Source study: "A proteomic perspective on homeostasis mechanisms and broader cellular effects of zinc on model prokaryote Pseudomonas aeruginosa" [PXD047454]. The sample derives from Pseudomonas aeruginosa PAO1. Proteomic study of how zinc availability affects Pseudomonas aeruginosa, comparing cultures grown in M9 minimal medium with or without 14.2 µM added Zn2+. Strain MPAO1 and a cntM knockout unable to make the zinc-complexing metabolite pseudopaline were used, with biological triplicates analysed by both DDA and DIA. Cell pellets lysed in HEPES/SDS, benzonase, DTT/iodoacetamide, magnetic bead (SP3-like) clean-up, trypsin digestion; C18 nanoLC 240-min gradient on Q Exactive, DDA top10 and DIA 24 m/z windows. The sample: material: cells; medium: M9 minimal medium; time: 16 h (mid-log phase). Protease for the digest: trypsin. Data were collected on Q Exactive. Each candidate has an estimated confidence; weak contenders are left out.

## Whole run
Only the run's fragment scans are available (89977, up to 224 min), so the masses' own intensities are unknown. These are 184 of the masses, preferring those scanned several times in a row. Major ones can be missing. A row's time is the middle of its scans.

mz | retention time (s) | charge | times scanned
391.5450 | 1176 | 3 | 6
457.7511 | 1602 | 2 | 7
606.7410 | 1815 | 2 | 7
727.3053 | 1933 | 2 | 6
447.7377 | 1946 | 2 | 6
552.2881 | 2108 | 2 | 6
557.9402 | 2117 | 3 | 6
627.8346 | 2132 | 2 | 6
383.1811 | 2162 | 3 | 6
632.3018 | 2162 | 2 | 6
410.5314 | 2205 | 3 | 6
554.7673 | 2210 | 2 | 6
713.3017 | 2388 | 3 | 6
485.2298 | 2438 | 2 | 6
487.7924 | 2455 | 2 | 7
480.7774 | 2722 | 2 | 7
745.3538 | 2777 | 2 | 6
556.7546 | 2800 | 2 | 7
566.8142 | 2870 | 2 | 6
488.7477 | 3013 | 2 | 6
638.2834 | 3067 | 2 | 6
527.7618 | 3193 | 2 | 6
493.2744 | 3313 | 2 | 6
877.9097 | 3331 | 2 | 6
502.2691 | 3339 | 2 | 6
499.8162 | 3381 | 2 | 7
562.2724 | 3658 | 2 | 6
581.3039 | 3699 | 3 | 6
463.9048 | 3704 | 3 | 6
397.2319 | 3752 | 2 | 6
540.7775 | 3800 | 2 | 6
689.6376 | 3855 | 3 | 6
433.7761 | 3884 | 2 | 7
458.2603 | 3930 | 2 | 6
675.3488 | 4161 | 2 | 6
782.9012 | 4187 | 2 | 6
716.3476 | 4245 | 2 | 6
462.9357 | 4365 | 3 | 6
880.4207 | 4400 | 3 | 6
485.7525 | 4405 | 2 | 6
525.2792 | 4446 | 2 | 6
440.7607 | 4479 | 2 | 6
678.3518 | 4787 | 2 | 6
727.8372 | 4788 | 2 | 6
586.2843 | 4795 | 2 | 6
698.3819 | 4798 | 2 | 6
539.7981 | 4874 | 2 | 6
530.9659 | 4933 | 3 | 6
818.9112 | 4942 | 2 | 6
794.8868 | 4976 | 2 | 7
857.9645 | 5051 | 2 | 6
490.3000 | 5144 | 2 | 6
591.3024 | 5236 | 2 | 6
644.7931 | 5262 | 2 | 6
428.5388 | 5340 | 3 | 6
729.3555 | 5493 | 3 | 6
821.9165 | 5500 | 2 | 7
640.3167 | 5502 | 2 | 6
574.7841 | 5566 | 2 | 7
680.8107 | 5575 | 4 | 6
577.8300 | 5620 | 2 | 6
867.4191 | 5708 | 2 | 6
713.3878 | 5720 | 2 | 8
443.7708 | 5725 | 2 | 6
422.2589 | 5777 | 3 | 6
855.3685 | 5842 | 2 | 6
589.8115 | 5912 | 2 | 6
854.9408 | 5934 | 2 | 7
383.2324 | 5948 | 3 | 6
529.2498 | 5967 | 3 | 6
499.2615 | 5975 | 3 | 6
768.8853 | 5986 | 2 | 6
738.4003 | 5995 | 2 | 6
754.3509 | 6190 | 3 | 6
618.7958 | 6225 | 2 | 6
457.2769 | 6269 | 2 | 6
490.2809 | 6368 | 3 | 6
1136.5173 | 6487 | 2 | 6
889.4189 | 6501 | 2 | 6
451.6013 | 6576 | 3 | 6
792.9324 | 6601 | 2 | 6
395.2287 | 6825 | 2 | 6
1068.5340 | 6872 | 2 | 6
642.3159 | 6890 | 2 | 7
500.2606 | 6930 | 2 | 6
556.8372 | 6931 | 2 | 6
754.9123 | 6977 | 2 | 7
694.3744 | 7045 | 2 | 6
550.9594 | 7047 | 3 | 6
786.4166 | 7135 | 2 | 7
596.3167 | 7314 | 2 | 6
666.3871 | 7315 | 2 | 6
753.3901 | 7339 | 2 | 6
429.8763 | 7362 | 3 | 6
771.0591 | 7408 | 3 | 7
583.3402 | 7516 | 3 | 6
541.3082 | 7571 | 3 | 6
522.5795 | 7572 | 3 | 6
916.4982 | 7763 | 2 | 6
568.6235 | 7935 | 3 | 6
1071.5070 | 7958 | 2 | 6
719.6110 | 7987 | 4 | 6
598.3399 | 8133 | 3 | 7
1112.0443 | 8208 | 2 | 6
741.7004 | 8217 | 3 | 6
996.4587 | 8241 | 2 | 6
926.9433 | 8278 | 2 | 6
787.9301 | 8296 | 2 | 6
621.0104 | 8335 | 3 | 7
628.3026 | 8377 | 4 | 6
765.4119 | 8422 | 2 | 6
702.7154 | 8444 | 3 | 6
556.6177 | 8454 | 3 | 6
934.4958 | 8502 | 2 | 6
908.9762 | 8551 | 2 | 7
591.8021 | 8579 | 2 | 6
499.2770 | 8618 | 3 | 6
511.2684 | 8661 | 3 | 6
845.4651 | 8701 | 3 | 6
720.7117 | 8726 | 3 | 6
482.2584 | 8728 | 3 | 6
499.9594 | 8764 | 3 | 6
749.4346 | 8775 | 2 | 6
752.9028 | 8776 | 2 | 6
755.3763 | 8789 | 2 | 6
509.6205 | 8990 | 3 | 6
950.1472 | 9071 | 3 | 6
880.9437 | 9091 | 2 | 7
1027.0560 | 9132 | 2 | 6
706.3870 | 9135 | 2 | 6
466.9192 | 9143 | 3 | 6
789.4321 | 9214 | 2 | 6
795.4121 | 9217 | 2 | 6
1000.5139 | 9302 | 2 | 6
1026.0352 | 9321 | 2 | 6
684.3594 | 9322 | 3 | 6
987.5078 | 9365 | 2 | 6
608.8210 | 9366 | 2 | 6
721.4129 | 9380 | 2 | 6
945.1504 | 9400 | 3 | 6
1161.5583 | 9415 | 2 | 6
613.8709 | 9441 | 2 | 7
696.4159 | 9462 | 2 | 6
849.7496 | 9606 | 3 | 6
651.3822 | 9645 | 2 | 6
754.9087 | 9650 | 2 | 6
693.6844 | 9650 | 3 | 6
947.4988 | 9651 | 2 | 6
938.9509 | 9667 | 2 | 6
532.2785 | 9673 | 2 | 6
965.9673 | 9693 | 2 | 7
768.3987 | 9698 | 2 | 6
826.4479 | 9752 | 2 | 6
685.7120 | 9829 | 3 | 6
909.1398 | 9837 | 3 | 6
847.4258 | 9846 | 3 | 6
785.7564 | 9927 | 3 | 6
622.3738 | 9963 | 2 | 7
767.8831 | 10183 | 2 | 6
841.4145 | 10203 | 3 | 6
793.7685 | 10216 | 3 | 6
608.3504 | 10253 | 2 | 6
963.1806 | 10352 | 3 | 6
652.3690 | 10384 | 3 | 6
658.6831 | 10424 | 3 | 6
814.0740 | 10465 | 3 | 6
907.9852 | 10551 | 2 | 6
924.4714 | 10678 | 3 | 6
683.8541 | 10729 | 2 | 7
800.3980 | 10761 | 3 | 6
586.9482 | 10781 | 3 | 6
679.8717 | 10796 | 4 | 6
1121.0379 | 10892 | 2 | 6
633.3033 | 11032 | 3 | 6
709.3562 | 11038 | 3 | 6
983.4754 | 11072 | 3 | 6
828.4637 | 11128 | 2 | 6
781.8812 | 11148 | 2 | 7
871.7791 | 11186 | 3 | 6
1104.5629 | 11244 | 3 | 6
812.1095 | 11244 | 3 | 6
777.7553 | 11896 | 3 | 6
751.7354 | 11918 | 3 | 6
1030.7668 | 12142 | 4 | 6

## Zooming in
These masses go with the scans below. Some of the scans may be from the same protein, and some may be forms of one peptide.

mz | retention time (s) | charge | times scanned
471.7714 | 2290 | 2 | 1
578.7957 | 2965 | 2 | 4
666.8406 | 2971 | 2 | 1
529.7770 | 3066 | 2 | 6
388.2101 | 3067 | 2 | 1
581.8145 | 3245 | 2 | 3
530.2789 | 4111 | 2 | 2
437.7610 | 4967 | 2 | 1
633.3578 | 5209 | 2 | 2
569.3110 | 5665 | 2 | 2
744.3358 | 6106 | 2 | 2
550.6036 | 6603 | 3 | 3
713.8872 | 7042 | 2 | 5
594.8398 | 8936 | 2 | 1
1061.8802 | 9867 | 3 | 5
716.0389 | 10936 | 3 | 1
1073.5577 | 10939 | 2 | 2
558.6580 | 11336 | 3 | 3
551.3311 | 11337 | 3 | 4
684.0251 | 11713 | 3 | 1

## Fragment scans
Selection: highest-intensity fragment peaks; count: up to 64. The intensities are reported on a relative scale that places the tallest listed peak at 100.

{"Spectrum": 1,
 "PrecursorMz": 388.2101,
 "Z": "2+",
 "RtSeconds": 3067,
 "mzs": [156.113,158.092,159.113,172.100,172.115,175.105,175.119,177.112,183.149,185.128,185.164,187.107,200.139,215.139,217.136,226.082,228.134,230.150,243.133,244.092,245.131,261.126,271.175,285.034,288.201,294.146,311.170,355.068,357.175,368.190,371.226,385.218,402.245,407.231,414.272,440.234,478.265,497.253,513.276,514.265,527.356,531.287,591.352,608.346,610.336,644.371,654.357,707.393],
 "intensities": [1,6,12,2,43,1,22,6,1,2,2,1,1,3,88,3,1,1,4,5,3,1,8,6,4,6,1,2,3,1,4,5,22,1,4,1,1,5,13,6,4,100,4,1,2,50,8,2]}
First choice: MLPTASR
Confidence: tentative
Not ruled out: MIADVAR (speculative)
Source protein: Copper-binding protein (DY940_24760, A0ABD7JY15), if the peptide is right
Identified fragments, taking the likeliest candidate:
ion	m/z
y1-NH3+	158.092
y1+	175.119
a2+	217.136
b2+	245.131
int PTAS	357.175
y5-H2O+	513.276
b5+	514.265
y5+	531.287
y6+	644.371

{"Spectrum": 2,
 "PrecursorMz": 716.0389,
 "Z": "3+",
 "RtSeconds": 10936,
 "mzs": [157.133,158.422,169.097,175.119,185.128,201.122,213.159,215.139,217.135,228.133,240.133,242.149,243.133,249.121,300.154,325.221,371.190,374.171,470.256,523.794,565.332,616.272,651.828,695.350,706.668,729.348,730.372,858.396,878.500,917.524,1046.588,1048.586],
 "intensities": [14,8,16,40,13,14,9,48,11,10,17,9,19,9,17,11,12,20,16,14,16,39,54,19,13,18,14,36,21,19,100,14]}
First choice: IEPFEGANIEPAALEFTGIK
Confidence: good
Source protein: Ribonuclease T (rnt, Q9HY82)
Identified fragments:
ion	m/z
y4-NH3++	201.122
a2+	215.139
int PAA	240.133
b2+	243.133
int EPF	374.171
y10++	523.794
y5+	565.332
int PFEGAN	616.272
b8+	858.396
y8+	878.500
y10+	1046.588

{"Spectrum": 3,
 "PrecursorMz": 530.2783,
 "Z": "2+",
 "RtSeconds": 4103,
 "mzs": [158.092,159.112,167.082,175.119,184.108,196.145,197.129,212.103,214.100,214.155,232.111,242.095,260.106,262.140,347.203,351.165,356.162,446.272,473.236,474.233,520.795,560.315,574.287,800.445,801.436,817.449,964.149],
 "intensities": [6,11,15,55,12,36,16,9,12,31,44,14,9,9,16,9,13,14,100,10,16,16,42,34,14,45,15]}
First choice: QMLLTPNDK
Confidence: firm
Source protein: Sulfatase N-terminal domain-containing protein (PA1689, Q9I338)
Identified fragments:
ion	m/z
int PN-CO	184.108
int PN	212.103
a2+	232.111
b2-H2O+	242.095
b2+	260.106
y2+	262.140
b3-NH3+	356.162
y4+	473.236
y5+	574.287
y7+	800.445

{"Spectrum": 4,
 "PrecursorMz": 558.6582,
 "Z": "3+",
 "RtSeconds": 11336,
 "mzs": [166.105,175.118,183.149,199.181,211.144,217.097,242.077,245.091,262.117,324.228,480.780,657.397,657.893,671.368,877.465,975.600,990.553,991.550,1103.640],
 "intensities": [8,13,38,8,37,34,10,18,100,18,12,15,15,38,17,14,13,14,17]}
First choice: FNVPLLLIAPGIQEK + a sodium ion in place of a proton (+21.982 Da) (site open)
Confidence: tentative
Source protein: Sulfatase N-terminal domain-containing protein (PA1689, Q9I338), if the peptide is right
Identified fragments:
ion	m/z
int PL-CO	183.149
int PL	211.144
b2-NH3+	245.091
b2+	262.117
int PLL	324.228
y12++	657.397
y12++ isotope	657.893
y8+	877.465
y9+	990.553
y9+ isotope	991.550
y10+	1103.640

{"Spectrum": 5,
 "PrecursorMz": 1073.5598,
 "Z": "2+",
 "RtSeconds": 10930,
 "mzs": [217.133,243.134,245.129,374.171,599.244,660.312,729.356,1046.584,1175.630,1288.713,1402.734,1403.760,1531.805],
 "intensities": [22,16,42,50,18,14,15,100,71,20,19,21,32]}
First choice: IEPFEGANIEPAALEFTGIK
Confidence: good
Source protein: Ribonuclease T (rnt, Q9HY82)
Identified fragments:
ion	m/z
int PF-CO	217.133
b2+	243.134
int PF	245.129
int EPF	374.171
y10+	1046.584
y11+	1175.630
y12+	1288.713

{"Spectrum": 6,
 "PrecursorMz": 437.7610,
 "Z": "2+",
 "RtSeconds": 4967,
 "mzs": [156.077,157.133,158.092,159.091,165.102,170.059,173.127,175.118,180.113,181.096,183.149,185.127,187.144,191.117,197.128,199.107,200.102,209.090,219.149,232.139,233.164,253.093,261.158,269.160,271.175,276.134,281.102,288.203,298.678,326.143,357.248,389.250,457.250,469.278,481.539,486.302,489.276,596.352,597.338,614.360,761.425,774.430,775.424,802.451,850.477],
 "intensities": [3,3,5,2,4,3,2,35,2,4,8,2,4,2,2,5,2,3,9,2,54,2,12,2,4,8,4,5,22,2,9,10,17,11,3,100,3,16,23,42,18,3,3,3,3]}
First choice: LFQPTIR
Confidence: firm
Source protein: Sulfatase N-terminal domain-containing protein (PA1689, Q9I338)
Identified fragments:
ion	m/z
y1-NH3+	158.092
y1+	175.118
int PT-H2O	181.096
int PT	199.107
a2+	233.164
b2+	261.158
y2-NH3+	271.175
int FQ	276.134
y2+	288.203
y5-H2O++	298.678
y3+	389.250
y4-NH3+	469.278
y4+	486.302
y5-H2O+	596.352
y5-NH3+	597.338
y5+	614.360
y6+	761.425

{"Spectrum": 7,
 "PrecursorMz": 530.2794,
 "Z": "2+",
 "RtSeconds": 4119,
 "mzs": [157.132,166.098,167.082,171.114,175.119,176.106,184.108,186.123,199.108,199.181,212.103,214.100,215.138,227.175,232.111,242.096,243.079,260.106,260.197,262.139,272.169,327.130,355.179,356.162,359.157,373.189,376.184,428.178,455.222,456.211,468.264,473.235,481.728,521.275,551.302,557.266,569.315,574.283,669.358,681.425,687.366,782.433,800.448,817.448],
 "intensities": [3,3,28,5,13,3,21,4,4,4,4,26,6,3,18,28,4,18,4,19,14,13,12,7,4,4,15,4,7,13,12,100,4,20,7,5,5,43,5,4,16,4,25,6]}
The same precursor as scan 3 and at about the same time. Recurring here: scan 3's b2+, y2+, y4+, y5+ and y7+.
First choice: QMLLTPNDK
Confidence: firm
Source protein: Sulfatase N-terminal domain-containing protein (PA1689, Q9I338)
Identified fragments:
ion	m/z
int TP-CO	171.114
int PN-CO	184.108
int TP	199.108
int LL-CO	199.181
int PN	212.103
int LT	215.138
int LL	227.175
a2+	232.111
b2-H2O+	242.096
b2-NH3+	243.079
b2+	260.106
y2+	262.139
int PND	327.130
b3-H2O+	355.179
b3-NH3+	356.162
y3-NH3+	359.157
b3+	373.189
y3+	376.184
int TPND	428.178
y4-H2O+	455.222
y4-NH3+	456.211
b4-H2O+	468.264
y4+	473.235
parent-H2O++	521.275
b5-H2O+	569.315
y5+	574.283
y6-H2O+	669.358
y6+	687.366
y7-H2O+	782.433
y7+	800.448

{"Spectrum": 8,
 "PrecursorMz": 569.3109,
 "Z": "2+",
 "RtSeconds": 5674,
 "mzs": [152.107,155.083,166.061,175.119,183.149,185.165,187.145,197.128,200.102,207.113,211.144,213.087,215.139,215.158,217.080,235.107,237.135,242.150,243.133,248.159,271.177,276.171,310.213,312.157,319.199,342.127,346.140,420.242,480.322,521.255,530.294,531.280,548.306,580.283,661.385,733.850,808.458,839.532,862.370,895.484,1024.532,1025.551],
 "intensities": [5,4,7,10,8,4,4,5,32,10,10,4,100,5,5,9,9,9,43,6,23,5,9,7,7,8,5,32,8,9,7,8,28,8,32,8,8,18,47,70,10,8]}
First choice: LESFIQTATK
Confidence: firm
Source protein: Sulfatase N-terminal domain-containing protein (PA1689, Q9I338)
Identified fragments:
ion	m/z
int SF-CO	207.113
a2+	215.139
int ES	217.080
int SF	235.107
int IQ	242.150
b2+	243.133
y2+	248.159
b3-H2O+	312.157
y3+	319.199
y4+	420.242
y5-H2O+	530.294
y5-NH3+	531.280
y5+	548.306
y6+	661.385
y7+	808.458
y8+	895.484
y9+	1024.532

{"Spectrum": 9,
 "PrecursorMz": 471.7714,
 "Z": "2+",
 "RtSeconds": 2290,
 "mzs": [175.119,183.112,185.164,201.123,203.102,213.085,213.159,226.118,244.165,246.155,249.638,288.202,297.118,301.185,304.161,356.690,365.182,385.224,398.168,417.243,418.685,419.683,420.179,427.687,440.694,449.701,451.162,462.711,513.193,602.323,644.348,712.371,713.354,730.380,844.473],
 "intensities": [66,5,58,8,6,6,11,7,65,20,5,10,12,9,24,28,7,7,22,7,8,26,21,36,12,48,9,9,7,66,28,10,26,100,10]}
First choice: VLQGQIER
Confidence: firm
Source protein: Two-component sensor PhoQ (phoQ, Q9I4F8)
Identified fragments:
ion	m/z
y1+	175.119
a2+	185.164
b2+	213.159
y2+	304.161
y6-H2O++	356.690
y3+	417.243
y5+	602.323
y6-H2O+	712.371
y6-NH3+	713.354
y6+	730.380

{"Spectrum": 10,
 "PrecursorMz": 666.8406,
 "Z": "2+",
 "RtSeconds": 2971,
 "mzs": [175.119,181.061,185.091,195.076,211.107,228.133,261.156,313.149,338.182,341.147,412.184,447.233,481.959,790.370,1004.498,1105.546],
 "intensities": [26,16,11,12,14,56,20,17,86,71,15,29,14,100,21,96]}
First choice: VQTTLSAEEQAR
Confidence: good
Source protein: Cytochrome c-type biogenesis protein CcmH (ccmH, Q9I3N0)
Identified fragments:
ion	m/z
y1+	175.119
b2-NH3+	211.107
b2+	228.133
y7+	790.370
y9+	1004.498
y10+	1105.546

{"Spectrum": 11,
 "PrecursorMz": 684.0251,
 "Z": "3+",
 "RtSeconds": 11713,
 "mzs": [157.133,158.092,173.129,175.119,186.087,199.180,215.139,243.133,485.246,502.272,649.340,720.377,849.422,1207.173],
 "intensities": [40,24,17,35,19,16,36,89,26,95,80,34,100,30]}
First choice: ELIGATPASTFLEAFGNGVR
Confidence: good
Source protein: Sulfatase N-terminal domain-containing protein (PA1689, Q9I338)
Identified fragments:
ion	m/z
y1-NH3+	158.092
y1+	175.119
a2+	215.139
b2+	243.133
y5-NH3+	485.246
y5+	502.272
y6+	649.340
y7+	720.377
y8+	849.422

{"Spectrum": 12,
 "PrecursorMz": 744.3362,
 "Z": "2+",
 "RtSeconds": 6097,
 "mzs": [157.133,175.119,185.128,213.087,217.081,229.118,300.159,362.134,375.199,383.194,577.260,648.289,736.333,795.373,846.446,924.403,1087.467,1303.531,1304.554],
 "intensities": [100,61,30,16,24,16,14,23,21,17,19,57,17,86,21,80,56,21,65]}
First choice: AIDTYEFASDAER
Confidence: firm
Source protein: Cytochrome c-type biogenesis protein CcmH (ccmH, Q9I3N0)
Identified fragments:
ion	m/z
a2+	157.133
y1+	175.119
b2+	185.128
int DT	217.081
int ID	229.118
b3+	300.159
y3+	375.199
b4-H2O+	383.194
y5+	577.260
y6+	648.289
y7+	795.373
y8+	924.403
y9+	1087.467
y11+	1303.531

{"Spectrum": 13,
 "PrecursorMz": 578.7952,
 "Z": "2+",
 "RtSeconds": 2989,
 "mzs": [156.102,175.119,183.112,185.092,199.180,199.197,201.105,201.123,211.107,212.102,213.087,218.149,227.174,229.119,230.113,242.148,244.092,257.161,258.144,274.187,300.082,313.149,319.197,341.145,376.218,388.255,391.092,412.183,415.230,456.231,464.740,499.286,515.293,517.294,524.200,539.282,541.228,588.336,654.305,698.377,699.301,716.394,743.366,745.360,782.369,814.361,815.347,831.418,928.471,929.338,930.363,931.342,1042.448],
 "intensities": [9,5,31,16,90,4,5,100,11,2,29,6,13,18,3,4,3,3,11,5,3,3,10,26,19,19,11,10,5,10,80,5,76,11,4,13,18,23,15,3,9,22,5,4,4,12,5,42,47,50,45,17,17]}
First choice: EVPDQAELQK
Confidence: firm
Source protein: Sulfatase N-terminal domain-containing protein (PA1689, Q9I338)
Identified fragments:
ion	m/z
a2+	201.123
b2-H2O+	211.107
b2+	229.119
y2-H2O+	257.161
y2-NH3+	258.144
int PDQ	341.145
y3+	388.255
int PDQA	412.183
y8-NH3++	456.231
y8++	464.740
y4-H2O+	499.286
y4+	517.294
int PDQAE	541.228
y5+	588.336
int PDQAEL	654.305
y6-H2O+	698.377
y6+	716.394
y7+	831.418
y8+	928.471
Likely also present: IIDDC[Carbamidomethyl]YGTAK, charge 2, m/z 578.27; its peaks: y2+ 218.149, b2+ 227.174, y3+ 319.197, y4+ 376.218, y5+ 539.282, y9+ 1042.448

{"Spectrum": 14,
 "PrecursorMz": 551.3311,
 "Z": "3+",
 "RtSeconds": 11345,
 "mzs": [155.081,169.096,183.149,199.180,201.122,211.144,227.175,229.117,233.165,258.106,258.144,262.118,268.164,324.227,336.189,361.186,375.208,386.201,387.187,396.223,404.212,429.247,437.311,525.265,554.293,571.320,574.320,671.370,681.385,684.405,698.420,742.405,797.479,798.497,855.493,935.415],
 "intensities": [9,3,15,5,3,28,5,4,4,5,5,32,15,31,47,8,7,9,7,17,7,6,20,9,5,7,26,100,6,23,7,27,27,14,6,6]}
First choice: FNVPLLLIAPGIQEK
Confidence: firm
Source protein: Sulfatase N-terminal domain-containing protein (PA1689, Q9I338)
Identified fragments:
ion	m/z
int PG	155.081
int AP	169.096
int PL-CO	183.149
int LL-CO	199.180
int PL	211.144
int LL	227.175
int QE	258.106
y2-H2O+	258.144
b2+	262.118
int PGI	268.164
int PLL	324.227
y6++	336.189
b3+	361.186
y3-H2O+	386.201
y3-NH3+	387.187
int PGIQ	396.223
y3+	404.212
int PLLL	437.311
int PGIQE	525.265
b5-NH3+	554.293
b5+	571.320
y5+	574.320
y6+	671.370
b6+	684.405
y7+	742.405
b7+	797.479
y8+	855.493

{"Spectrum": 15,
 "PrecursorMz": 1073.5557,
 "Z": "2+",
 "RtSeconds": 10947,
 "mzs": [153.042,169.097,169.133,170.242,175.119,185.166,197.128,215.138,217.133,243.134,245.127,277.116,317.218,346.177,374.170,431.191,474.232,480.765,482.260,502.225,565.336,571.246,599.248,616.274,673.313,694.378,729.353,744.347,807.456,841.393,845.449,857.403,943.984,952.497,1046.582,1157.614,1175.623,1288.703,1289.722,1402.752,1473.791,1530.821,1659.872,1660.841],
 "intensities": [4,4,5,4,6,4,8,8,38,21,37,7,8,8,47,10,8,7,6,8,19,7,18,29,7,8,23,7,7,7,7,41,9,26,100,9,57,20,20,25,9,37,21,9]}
Same neutral mass as scan 2, at another charge and at about the same time. Shared peaks include that scan's b2+, y5+ and y10+.
First choice: IEPFEGANIEPAALEFTGIK
Confidence: firm
Source protein: Ribonuclease T (rnt, Q9HY82)
Identified fragments:
ion	m/z
int PA	169.097
a2+	215.138
int PF-CO	217.133
b2+	243.134
int PF	245.127
int FE	277.116
y3+	317.218
int EPF	374.170
int PFEG	431.191
int PAALE	482.260
int PFEGA	502.225
y5+	565.336
int PFEGAN	616.274
b6+	673.313
y6+	694.378
b7+	744.347
y7+	807.456
y18-NH3++	943.984
y18++	952.497
y10+	1046.582
y11-H2O+	1157.614
y11+	1175.623
y12+	1288.703
y13+	1402.752
y14+	1473.791
y15+	1530.821
y16+	1659.872

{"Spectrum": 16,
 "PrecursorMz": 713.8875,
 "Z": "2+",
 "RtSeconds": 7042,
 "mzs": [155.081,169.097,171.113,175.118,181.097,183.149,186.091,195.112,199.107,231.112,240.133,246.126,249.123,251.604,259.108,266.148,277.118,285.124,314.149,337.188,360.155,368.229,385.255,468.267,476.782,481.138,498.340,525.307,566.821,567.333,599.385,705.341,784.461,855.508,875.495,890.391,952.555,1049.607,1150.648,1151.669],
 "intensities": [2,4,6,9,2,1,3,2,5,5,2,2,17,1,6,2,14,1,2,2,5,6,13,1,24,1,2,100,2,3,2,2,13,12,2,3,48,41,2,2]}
First choice: EFTPPAANTLPIR
Confidence: firm
Source protein: Sulfatase N-terminal domain-containing protein (PA1689, Q9I338)
Identified fragments:
ion	m/z
int PA	169.097
int TP-CO	171.113
y1+	175.118
int TP-H2O	181.097
int PP	195.112
int TP	199.107
int PAA	240.133
a2+	249.123
b2-H2O+	259.108
int PPA	266.148
b2+	277.118
int PPAA	337.188
b3-H2O+	360.155
y3-NH3+	368.229
y3+	385.255
y9-NH3++	468.267
y9++	476.782
y4+	498.340
y10++	525.307
y11-H2O++	566.821
y5+	599.385
y7+	784.461
y8+	855.508
y9+	952.555
y10+	1049.607
y11+	1150.648

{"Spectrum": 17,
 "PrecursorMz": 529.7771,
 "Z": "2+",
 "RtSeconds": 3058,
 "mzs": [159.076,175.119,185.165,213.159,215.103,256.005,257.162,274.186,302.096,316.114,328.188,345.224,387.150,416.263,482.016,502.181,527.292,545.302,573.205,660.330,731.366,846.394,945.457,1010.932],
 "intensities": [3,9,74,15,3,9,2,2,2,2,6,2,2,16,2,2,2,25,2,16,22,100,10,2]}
First choice: LVDADEAAVR
Confidence: firm
Source protein: Sulfatase N-terminal domain-containing protein (PA1689, Q9I338)
Identified fragments:
ion	m/z
y1+	175.119
a2+	185.165
b2+	213.159
int VD	215.103
y2-NH3+	257.162
y2+	274.186
int DAD	302.096
int ADE	316.114
b3+	328.188
y3+	345.224
int ADEA	387.150
y4+	416.263
y5-H2O+	527.292
y5+	545.302
y6+	660.330
y7+	731.366
y8+	846.394
y9+	945.457

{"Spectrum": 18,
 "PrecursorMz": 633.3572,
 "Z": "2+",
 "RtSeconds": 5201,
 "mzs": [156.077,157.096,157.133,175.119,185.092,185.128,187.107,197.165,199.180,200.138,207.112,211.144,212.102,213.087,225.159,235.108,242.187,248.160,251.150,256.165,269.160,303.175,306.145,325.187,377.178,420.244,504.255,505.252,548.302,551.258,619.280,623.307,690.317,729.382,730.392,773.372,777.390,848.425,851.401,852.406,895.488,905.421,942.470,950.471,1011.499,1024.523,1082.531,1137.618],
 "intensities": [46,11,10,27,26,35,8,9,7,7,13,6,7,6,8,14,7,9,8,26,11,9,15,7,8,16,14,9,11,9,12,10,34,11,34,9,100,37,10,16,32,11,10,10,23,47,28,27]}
Compared with scan 8, the neutral mass is about 128.09 Da heavier. The peaks in common include scan 8's y2+, y4+, y5+, y8+ and y9+.
First choice: KLESFIQTATK
Confidence: firm
Source protein: Sulfatase N-terminal domain-containing protein (PA1689, Q9I338)
Identified fragments:
ion	m/z
b2-NH3+	225.159
b2+	242.187
y2+	248.160
y4+	420.244
y9-NH3++	504.255
y5+	548.302
y8+	895.488
y9+	1024.523
y10+	1137.618
Likely also present: IAAYAPYENVR, charge 2, m/z 633.83; its peaks: y1+ 175.119, b2+ 185.128, b3+ 256.165, y6+ 777.390, y7+ 848.425, y9+ 1082.531

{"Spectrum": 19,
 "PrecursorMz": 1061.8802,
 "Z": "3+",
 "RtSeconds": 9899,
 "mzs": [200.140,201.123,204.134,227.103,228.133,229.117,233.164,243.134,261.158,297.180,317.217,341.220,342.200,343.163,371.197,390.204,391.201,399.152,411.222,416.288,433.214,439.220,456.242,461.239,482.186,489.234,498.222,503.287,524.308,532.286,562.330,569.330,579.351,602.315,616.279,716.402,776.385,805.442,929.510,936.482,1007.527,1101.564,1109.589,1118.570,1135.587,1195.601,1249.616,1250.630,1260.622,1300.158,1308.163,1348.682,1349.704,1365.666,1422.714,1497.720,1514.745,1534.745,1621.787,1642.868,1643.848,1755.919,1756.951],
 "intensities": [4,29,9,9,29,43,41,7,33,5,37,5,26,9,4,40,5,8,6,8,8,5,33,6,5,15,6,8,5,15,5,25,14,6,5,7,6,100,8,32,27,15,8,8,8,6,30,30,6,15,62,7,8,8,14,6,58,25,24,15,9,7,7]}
First choice: DLLNLPEGDTGFGVIKPSGSEQNVAIVSGNR
Confidence: good
Source protein: Sulfatase N-terminal domain-containing protein (PA1689, Q9I338)
Identified fragments:
ion	m/z
a2+	201.123
b2+	229.117
b3+	342.200
int PEGD	399.152
y4+	433.214
b4-NH3+	439.220
b4+	456.242
y5+	532.286
b5+	569.330
y7+	716.402
y9+	929.510
y25-H2O++	1250.630
y26++	1308.163
y15-NH3+	1497.720
y15+	1514.745
y16+	1642.868
y17+	1755.919
Likely also present: FIELSGEVNQAMPEYVLGK, charge 2, m/z 1062.54; its peaks: y2+ 204.134, b2+ 261.158, y3+ 317.217, b3+ 390.204, y4+ 416.288, b4+ 503.287, y5+ 579.351, y7+ 805.442, y8+ 936.482, y11+ 1249.616, y12+ 1348.682, y14+ 1534.745, y15+ 1621.787

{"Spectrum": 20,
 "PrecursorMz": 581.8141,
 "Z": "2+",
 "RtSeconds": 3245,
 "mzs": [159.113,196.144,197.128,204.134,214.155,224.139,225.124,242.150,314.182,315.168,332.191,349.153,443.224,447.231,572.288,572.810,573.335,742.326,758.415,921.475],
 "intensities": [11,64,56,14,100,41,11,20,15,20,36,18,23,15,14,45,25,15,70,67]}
First choice: QIYGQLQQGK
Confidence: firm
Source protein: Cytochrome c-type biogenesis protein CcmH (ccmH, Q9I3N0)
Identified fragments:
ion	m/z
y2+	204.134
a2+	214.155
b2-H2O+	224.139
b2-NH3+	225.124
b2+	242.150
y3-H2O+	314.182
y3-NH3+	315.168
y3+	332.191
y4-NH3+	443.224
b5-H2O+	572.288
parent-H2O++	572.810
y5+	573.335
y7+	758.415
y8+	921.475

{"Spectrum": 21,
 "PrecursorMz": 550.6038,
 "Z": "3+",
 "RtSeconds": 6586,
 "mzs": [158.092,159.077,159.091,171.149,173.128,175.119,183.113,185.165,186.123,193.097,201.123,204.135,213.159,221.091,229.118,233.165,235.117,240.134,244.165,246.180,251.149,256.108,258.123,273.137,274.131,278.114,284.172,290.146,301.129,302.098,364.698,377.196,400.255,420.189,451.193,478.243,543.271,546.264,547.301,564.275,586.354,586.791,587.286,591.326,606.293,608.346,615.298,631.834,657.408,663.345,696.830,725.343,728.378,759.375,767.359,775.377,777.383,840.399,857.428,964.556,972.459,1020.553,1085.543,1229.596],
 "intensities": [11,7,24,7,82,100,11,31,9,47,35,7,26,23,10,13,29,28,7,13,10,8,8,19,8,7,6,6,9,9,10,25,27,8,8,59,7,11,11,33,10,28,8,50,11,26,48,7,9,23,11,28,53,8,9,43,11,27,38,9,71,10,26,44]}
First choice: VTGYGSLDEHLTAMR
Confidence: firm
Source protein: Sulfatase N-terminal domain-containing protein (PA1689, Q9I338)
Identified fragments:
ion	m/z
y1-NH3+	158.092
int TG	159.077
a2+	173.128
y1+	175.119
b2-H2O+	183.113
int GY-CO	193.097
b2+	201.123
int GY	221.091
int LD	229.118
b3-H2O+	240.134
int HL	251.149
int GYG	278.114
y6++	364.698
y3+	377.196
y4+	478.243
y9++	543.271
y5+	591.326
y11-H2O++	606.293
y11++	615.298
y12++	696.830
y13++	725.343
y6+	728.378
y14-NH3++	767.359
y7-NH3+	840.399
y7+	857.428
y8+	972.459
y9+	1085.543
y11+	1229.596

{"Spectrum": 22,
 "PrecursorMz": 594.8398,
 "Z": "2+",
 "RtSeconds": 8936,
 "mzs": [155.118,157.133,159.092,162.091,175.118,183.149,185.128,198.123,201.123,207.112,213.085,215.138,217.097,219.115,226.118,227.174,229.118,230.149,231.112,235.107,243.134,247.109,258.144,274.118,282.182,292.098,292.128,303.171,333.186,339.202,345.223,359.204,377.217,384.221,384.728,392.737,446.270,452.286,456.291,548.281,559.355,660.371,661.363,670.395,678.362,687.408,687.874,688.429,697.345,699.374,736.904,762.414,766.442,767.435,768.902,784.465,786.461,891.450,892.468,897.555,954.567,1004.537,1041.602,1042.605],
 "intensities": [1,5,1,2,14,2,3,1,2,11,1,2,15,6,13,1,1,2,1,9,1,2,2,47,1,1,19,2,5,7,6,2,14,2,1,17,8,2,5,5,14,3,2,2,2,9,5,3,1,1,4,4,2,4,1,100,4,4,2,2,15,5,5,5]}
First choice: FSGLPQLLSAR
Confidence: firm
Source protein: Sulfatase N-terminal domain-containing protein (PA1689, Q9I338)
Identified fragments:
ion	m/z
y1+	175.118
int PQ-CO	198.123
int LS	201.123
a2+	207.112
b2-H2O+	217.097
int PQ	226.118
int LL	227.174
b2+	235.107
int SGL	258.144
b3-H2O+	274.118
b3+	292.128
y3+	333.186
int LPQ	339.202
y7-NH3++	384.221
y7++	392.737
y4+	446.270
int LPQL	452.286
y5+	559.355
y6+	687.408
y7-NH3+	767.435
y7+	784.465
y8+	897.555
y9+	954.567
y10+	1041.602
y10+ isotope	1042.605

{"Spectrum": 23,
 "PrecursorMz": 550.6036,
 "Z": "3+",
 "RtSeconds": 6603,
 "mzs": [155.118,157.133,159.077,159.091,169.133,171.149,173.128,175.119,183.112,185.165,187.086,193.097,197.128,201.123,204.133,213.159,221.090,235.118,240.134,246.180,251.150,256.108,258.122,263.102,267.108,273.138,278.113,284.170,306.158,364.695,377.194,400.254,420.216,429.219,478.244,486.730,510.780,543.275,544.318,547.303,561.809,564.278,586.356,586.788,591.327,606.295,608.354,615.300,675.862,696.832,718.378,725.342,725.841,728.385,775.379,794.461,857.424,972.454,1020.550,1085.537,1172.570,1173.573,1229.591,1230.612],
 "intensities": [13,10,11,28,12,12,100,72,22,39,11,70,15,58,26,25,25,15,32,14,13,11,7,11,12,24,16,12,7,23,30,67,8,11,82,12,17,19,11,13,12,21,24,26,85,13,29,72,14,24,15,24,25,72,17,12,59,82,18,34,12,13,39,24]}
The same precursor as scan 21 and at about the same time. Recurring here: that scan's y7+, y8+, y9+, y9++, y11+, y11++, y12++ and y13++.
First choice: VTGYGSLDEHLTAMR
Confidence: firm
Source protein: Sulfatase N-terminal domain-containing protein (PA1689, Q9I338)
Identified fragments:
ion	m/z
int TG	159.077
a2+	173.128
y1+	175.119
b2-H2O+	183.112
int GY-CO	193.097
b2+	201.123
int GY	221.090
b3-H2O+	240.134
int HL	251.150
int EH	267.108
int GYG	278.113
y2+	306.158
y6++	364.695
y3+	377.194
y7-H2O++	420.216
y7++	429.219
y4+	478.244
y8++	486.730
y9++	543.275
b11++	586.788
y5+	591.327
y11-H2O++	606.295
y11++	615.300
y12++	696.832
y13++	725.342
y13++ isotope	725.841
y6+	728.385
y7+	857.424
y8+	972.454
y9+	1085.537
y11+	1229.591

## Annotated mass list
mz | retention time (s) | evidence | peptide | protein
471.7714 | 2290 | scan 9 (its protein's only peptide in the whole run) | VLQGQIER | phoQ (rests on one peptide)
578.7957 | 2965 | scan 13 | EVPDQAELQK | Sulfatase N-terminal domain-containing protein (Q9I338)
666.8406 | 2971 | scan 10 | VQTTLSAEEQAR | ccmH
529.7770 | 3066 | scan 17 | LVDADEAAVR | Sulfatase N-terminal domain-containing protein (Q9I338)
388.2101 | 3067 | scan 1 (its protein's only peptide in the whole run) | MLPTASR (uncertain) | Copper-binding protein (A0ABD7JY15), if the peptide is right (rests on one peptide)
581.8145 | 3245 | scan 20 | QIYGQLQQGK | ccmH
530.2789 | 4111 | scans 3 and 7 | QMLLTPNDK | Sulfatase N-terminal domain-containing protein (Q9I338)
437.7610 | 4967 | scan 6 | LFQPTIR | Sulfatase N-terminal domain-containing protein (Q9I338)
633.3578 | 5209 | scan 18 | KLESFIQTATK | Sulfatase N-terminal domain-containing protein (Q9I338)
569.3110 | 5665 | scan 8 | LESFIQTATK | Sulfatase N-terminal domain-containing protein (Q9I338)
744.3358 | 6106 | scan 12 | AIDTYEFASDAER | ccmH
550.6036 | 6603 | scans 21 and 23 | VTGYGSLDEHLTAMR | Sulfatase N-terminal domain-containing protein (Q9I338)
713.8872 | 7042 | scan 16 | EFTPPAANTLPIR | Sulfatase N-terminal domain-containing protein (Q9I338)
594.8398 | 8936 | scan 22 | FSGLPQLLSAR | Sulfatase N-terminal domain-containing protein (Q9I338)
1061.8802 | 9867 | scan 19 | DLLNLPEGDTGFGVIKPSGSEQNVAIVSGNR | Sulfatase N-terminal domain-containing protein (Q9I338)
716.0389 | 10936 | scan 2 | IEPFEGANIEPAALEFTGIK | rnt
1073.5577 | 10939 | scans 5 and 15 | IEPFEGANIEPAALEFTGIK | rnt
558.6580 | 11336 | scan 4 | FNVPLLLIAPGIQEK, carrying a sodium ion in place of a proton (+21.982 Da) at an undetermined site (only a guess) | Sulfatase N-terminal domain-containing protein (Q9I338), if the peptide is right
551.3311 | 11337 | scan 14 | FNVPLLLIAPGIQEK | Sulfatase N-terminal domain-containing protein (Q9I338)
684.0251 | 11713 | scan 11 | ELIGATPASTFLEAFGNGVR | Sulfatase N-terminal domain-containing protein (Q9I338)

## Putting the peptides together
- Scans 3, 6, 7, 8, 11, 13, 14, 16, 17, 18, 19, 21, 22 and 23: 12 peptides of Sulfatase N-terminal domain-containing protein (PA1689, Q9I338). These scans cover residues 15-21, 51-70, 283-301, 303-315, 393-403, 497-511, 557-571, 605-635 and 663-683 of its 700 residues. Scan 4 may belong here too.
- Scans 10, 12 and 20: 3 peptides of Cytochrome c-type biogenesis protein CcmH (ccmH, Q9I3N0). These scans cover residues 21-33, 67-76 and 135-146 of its 155 residues.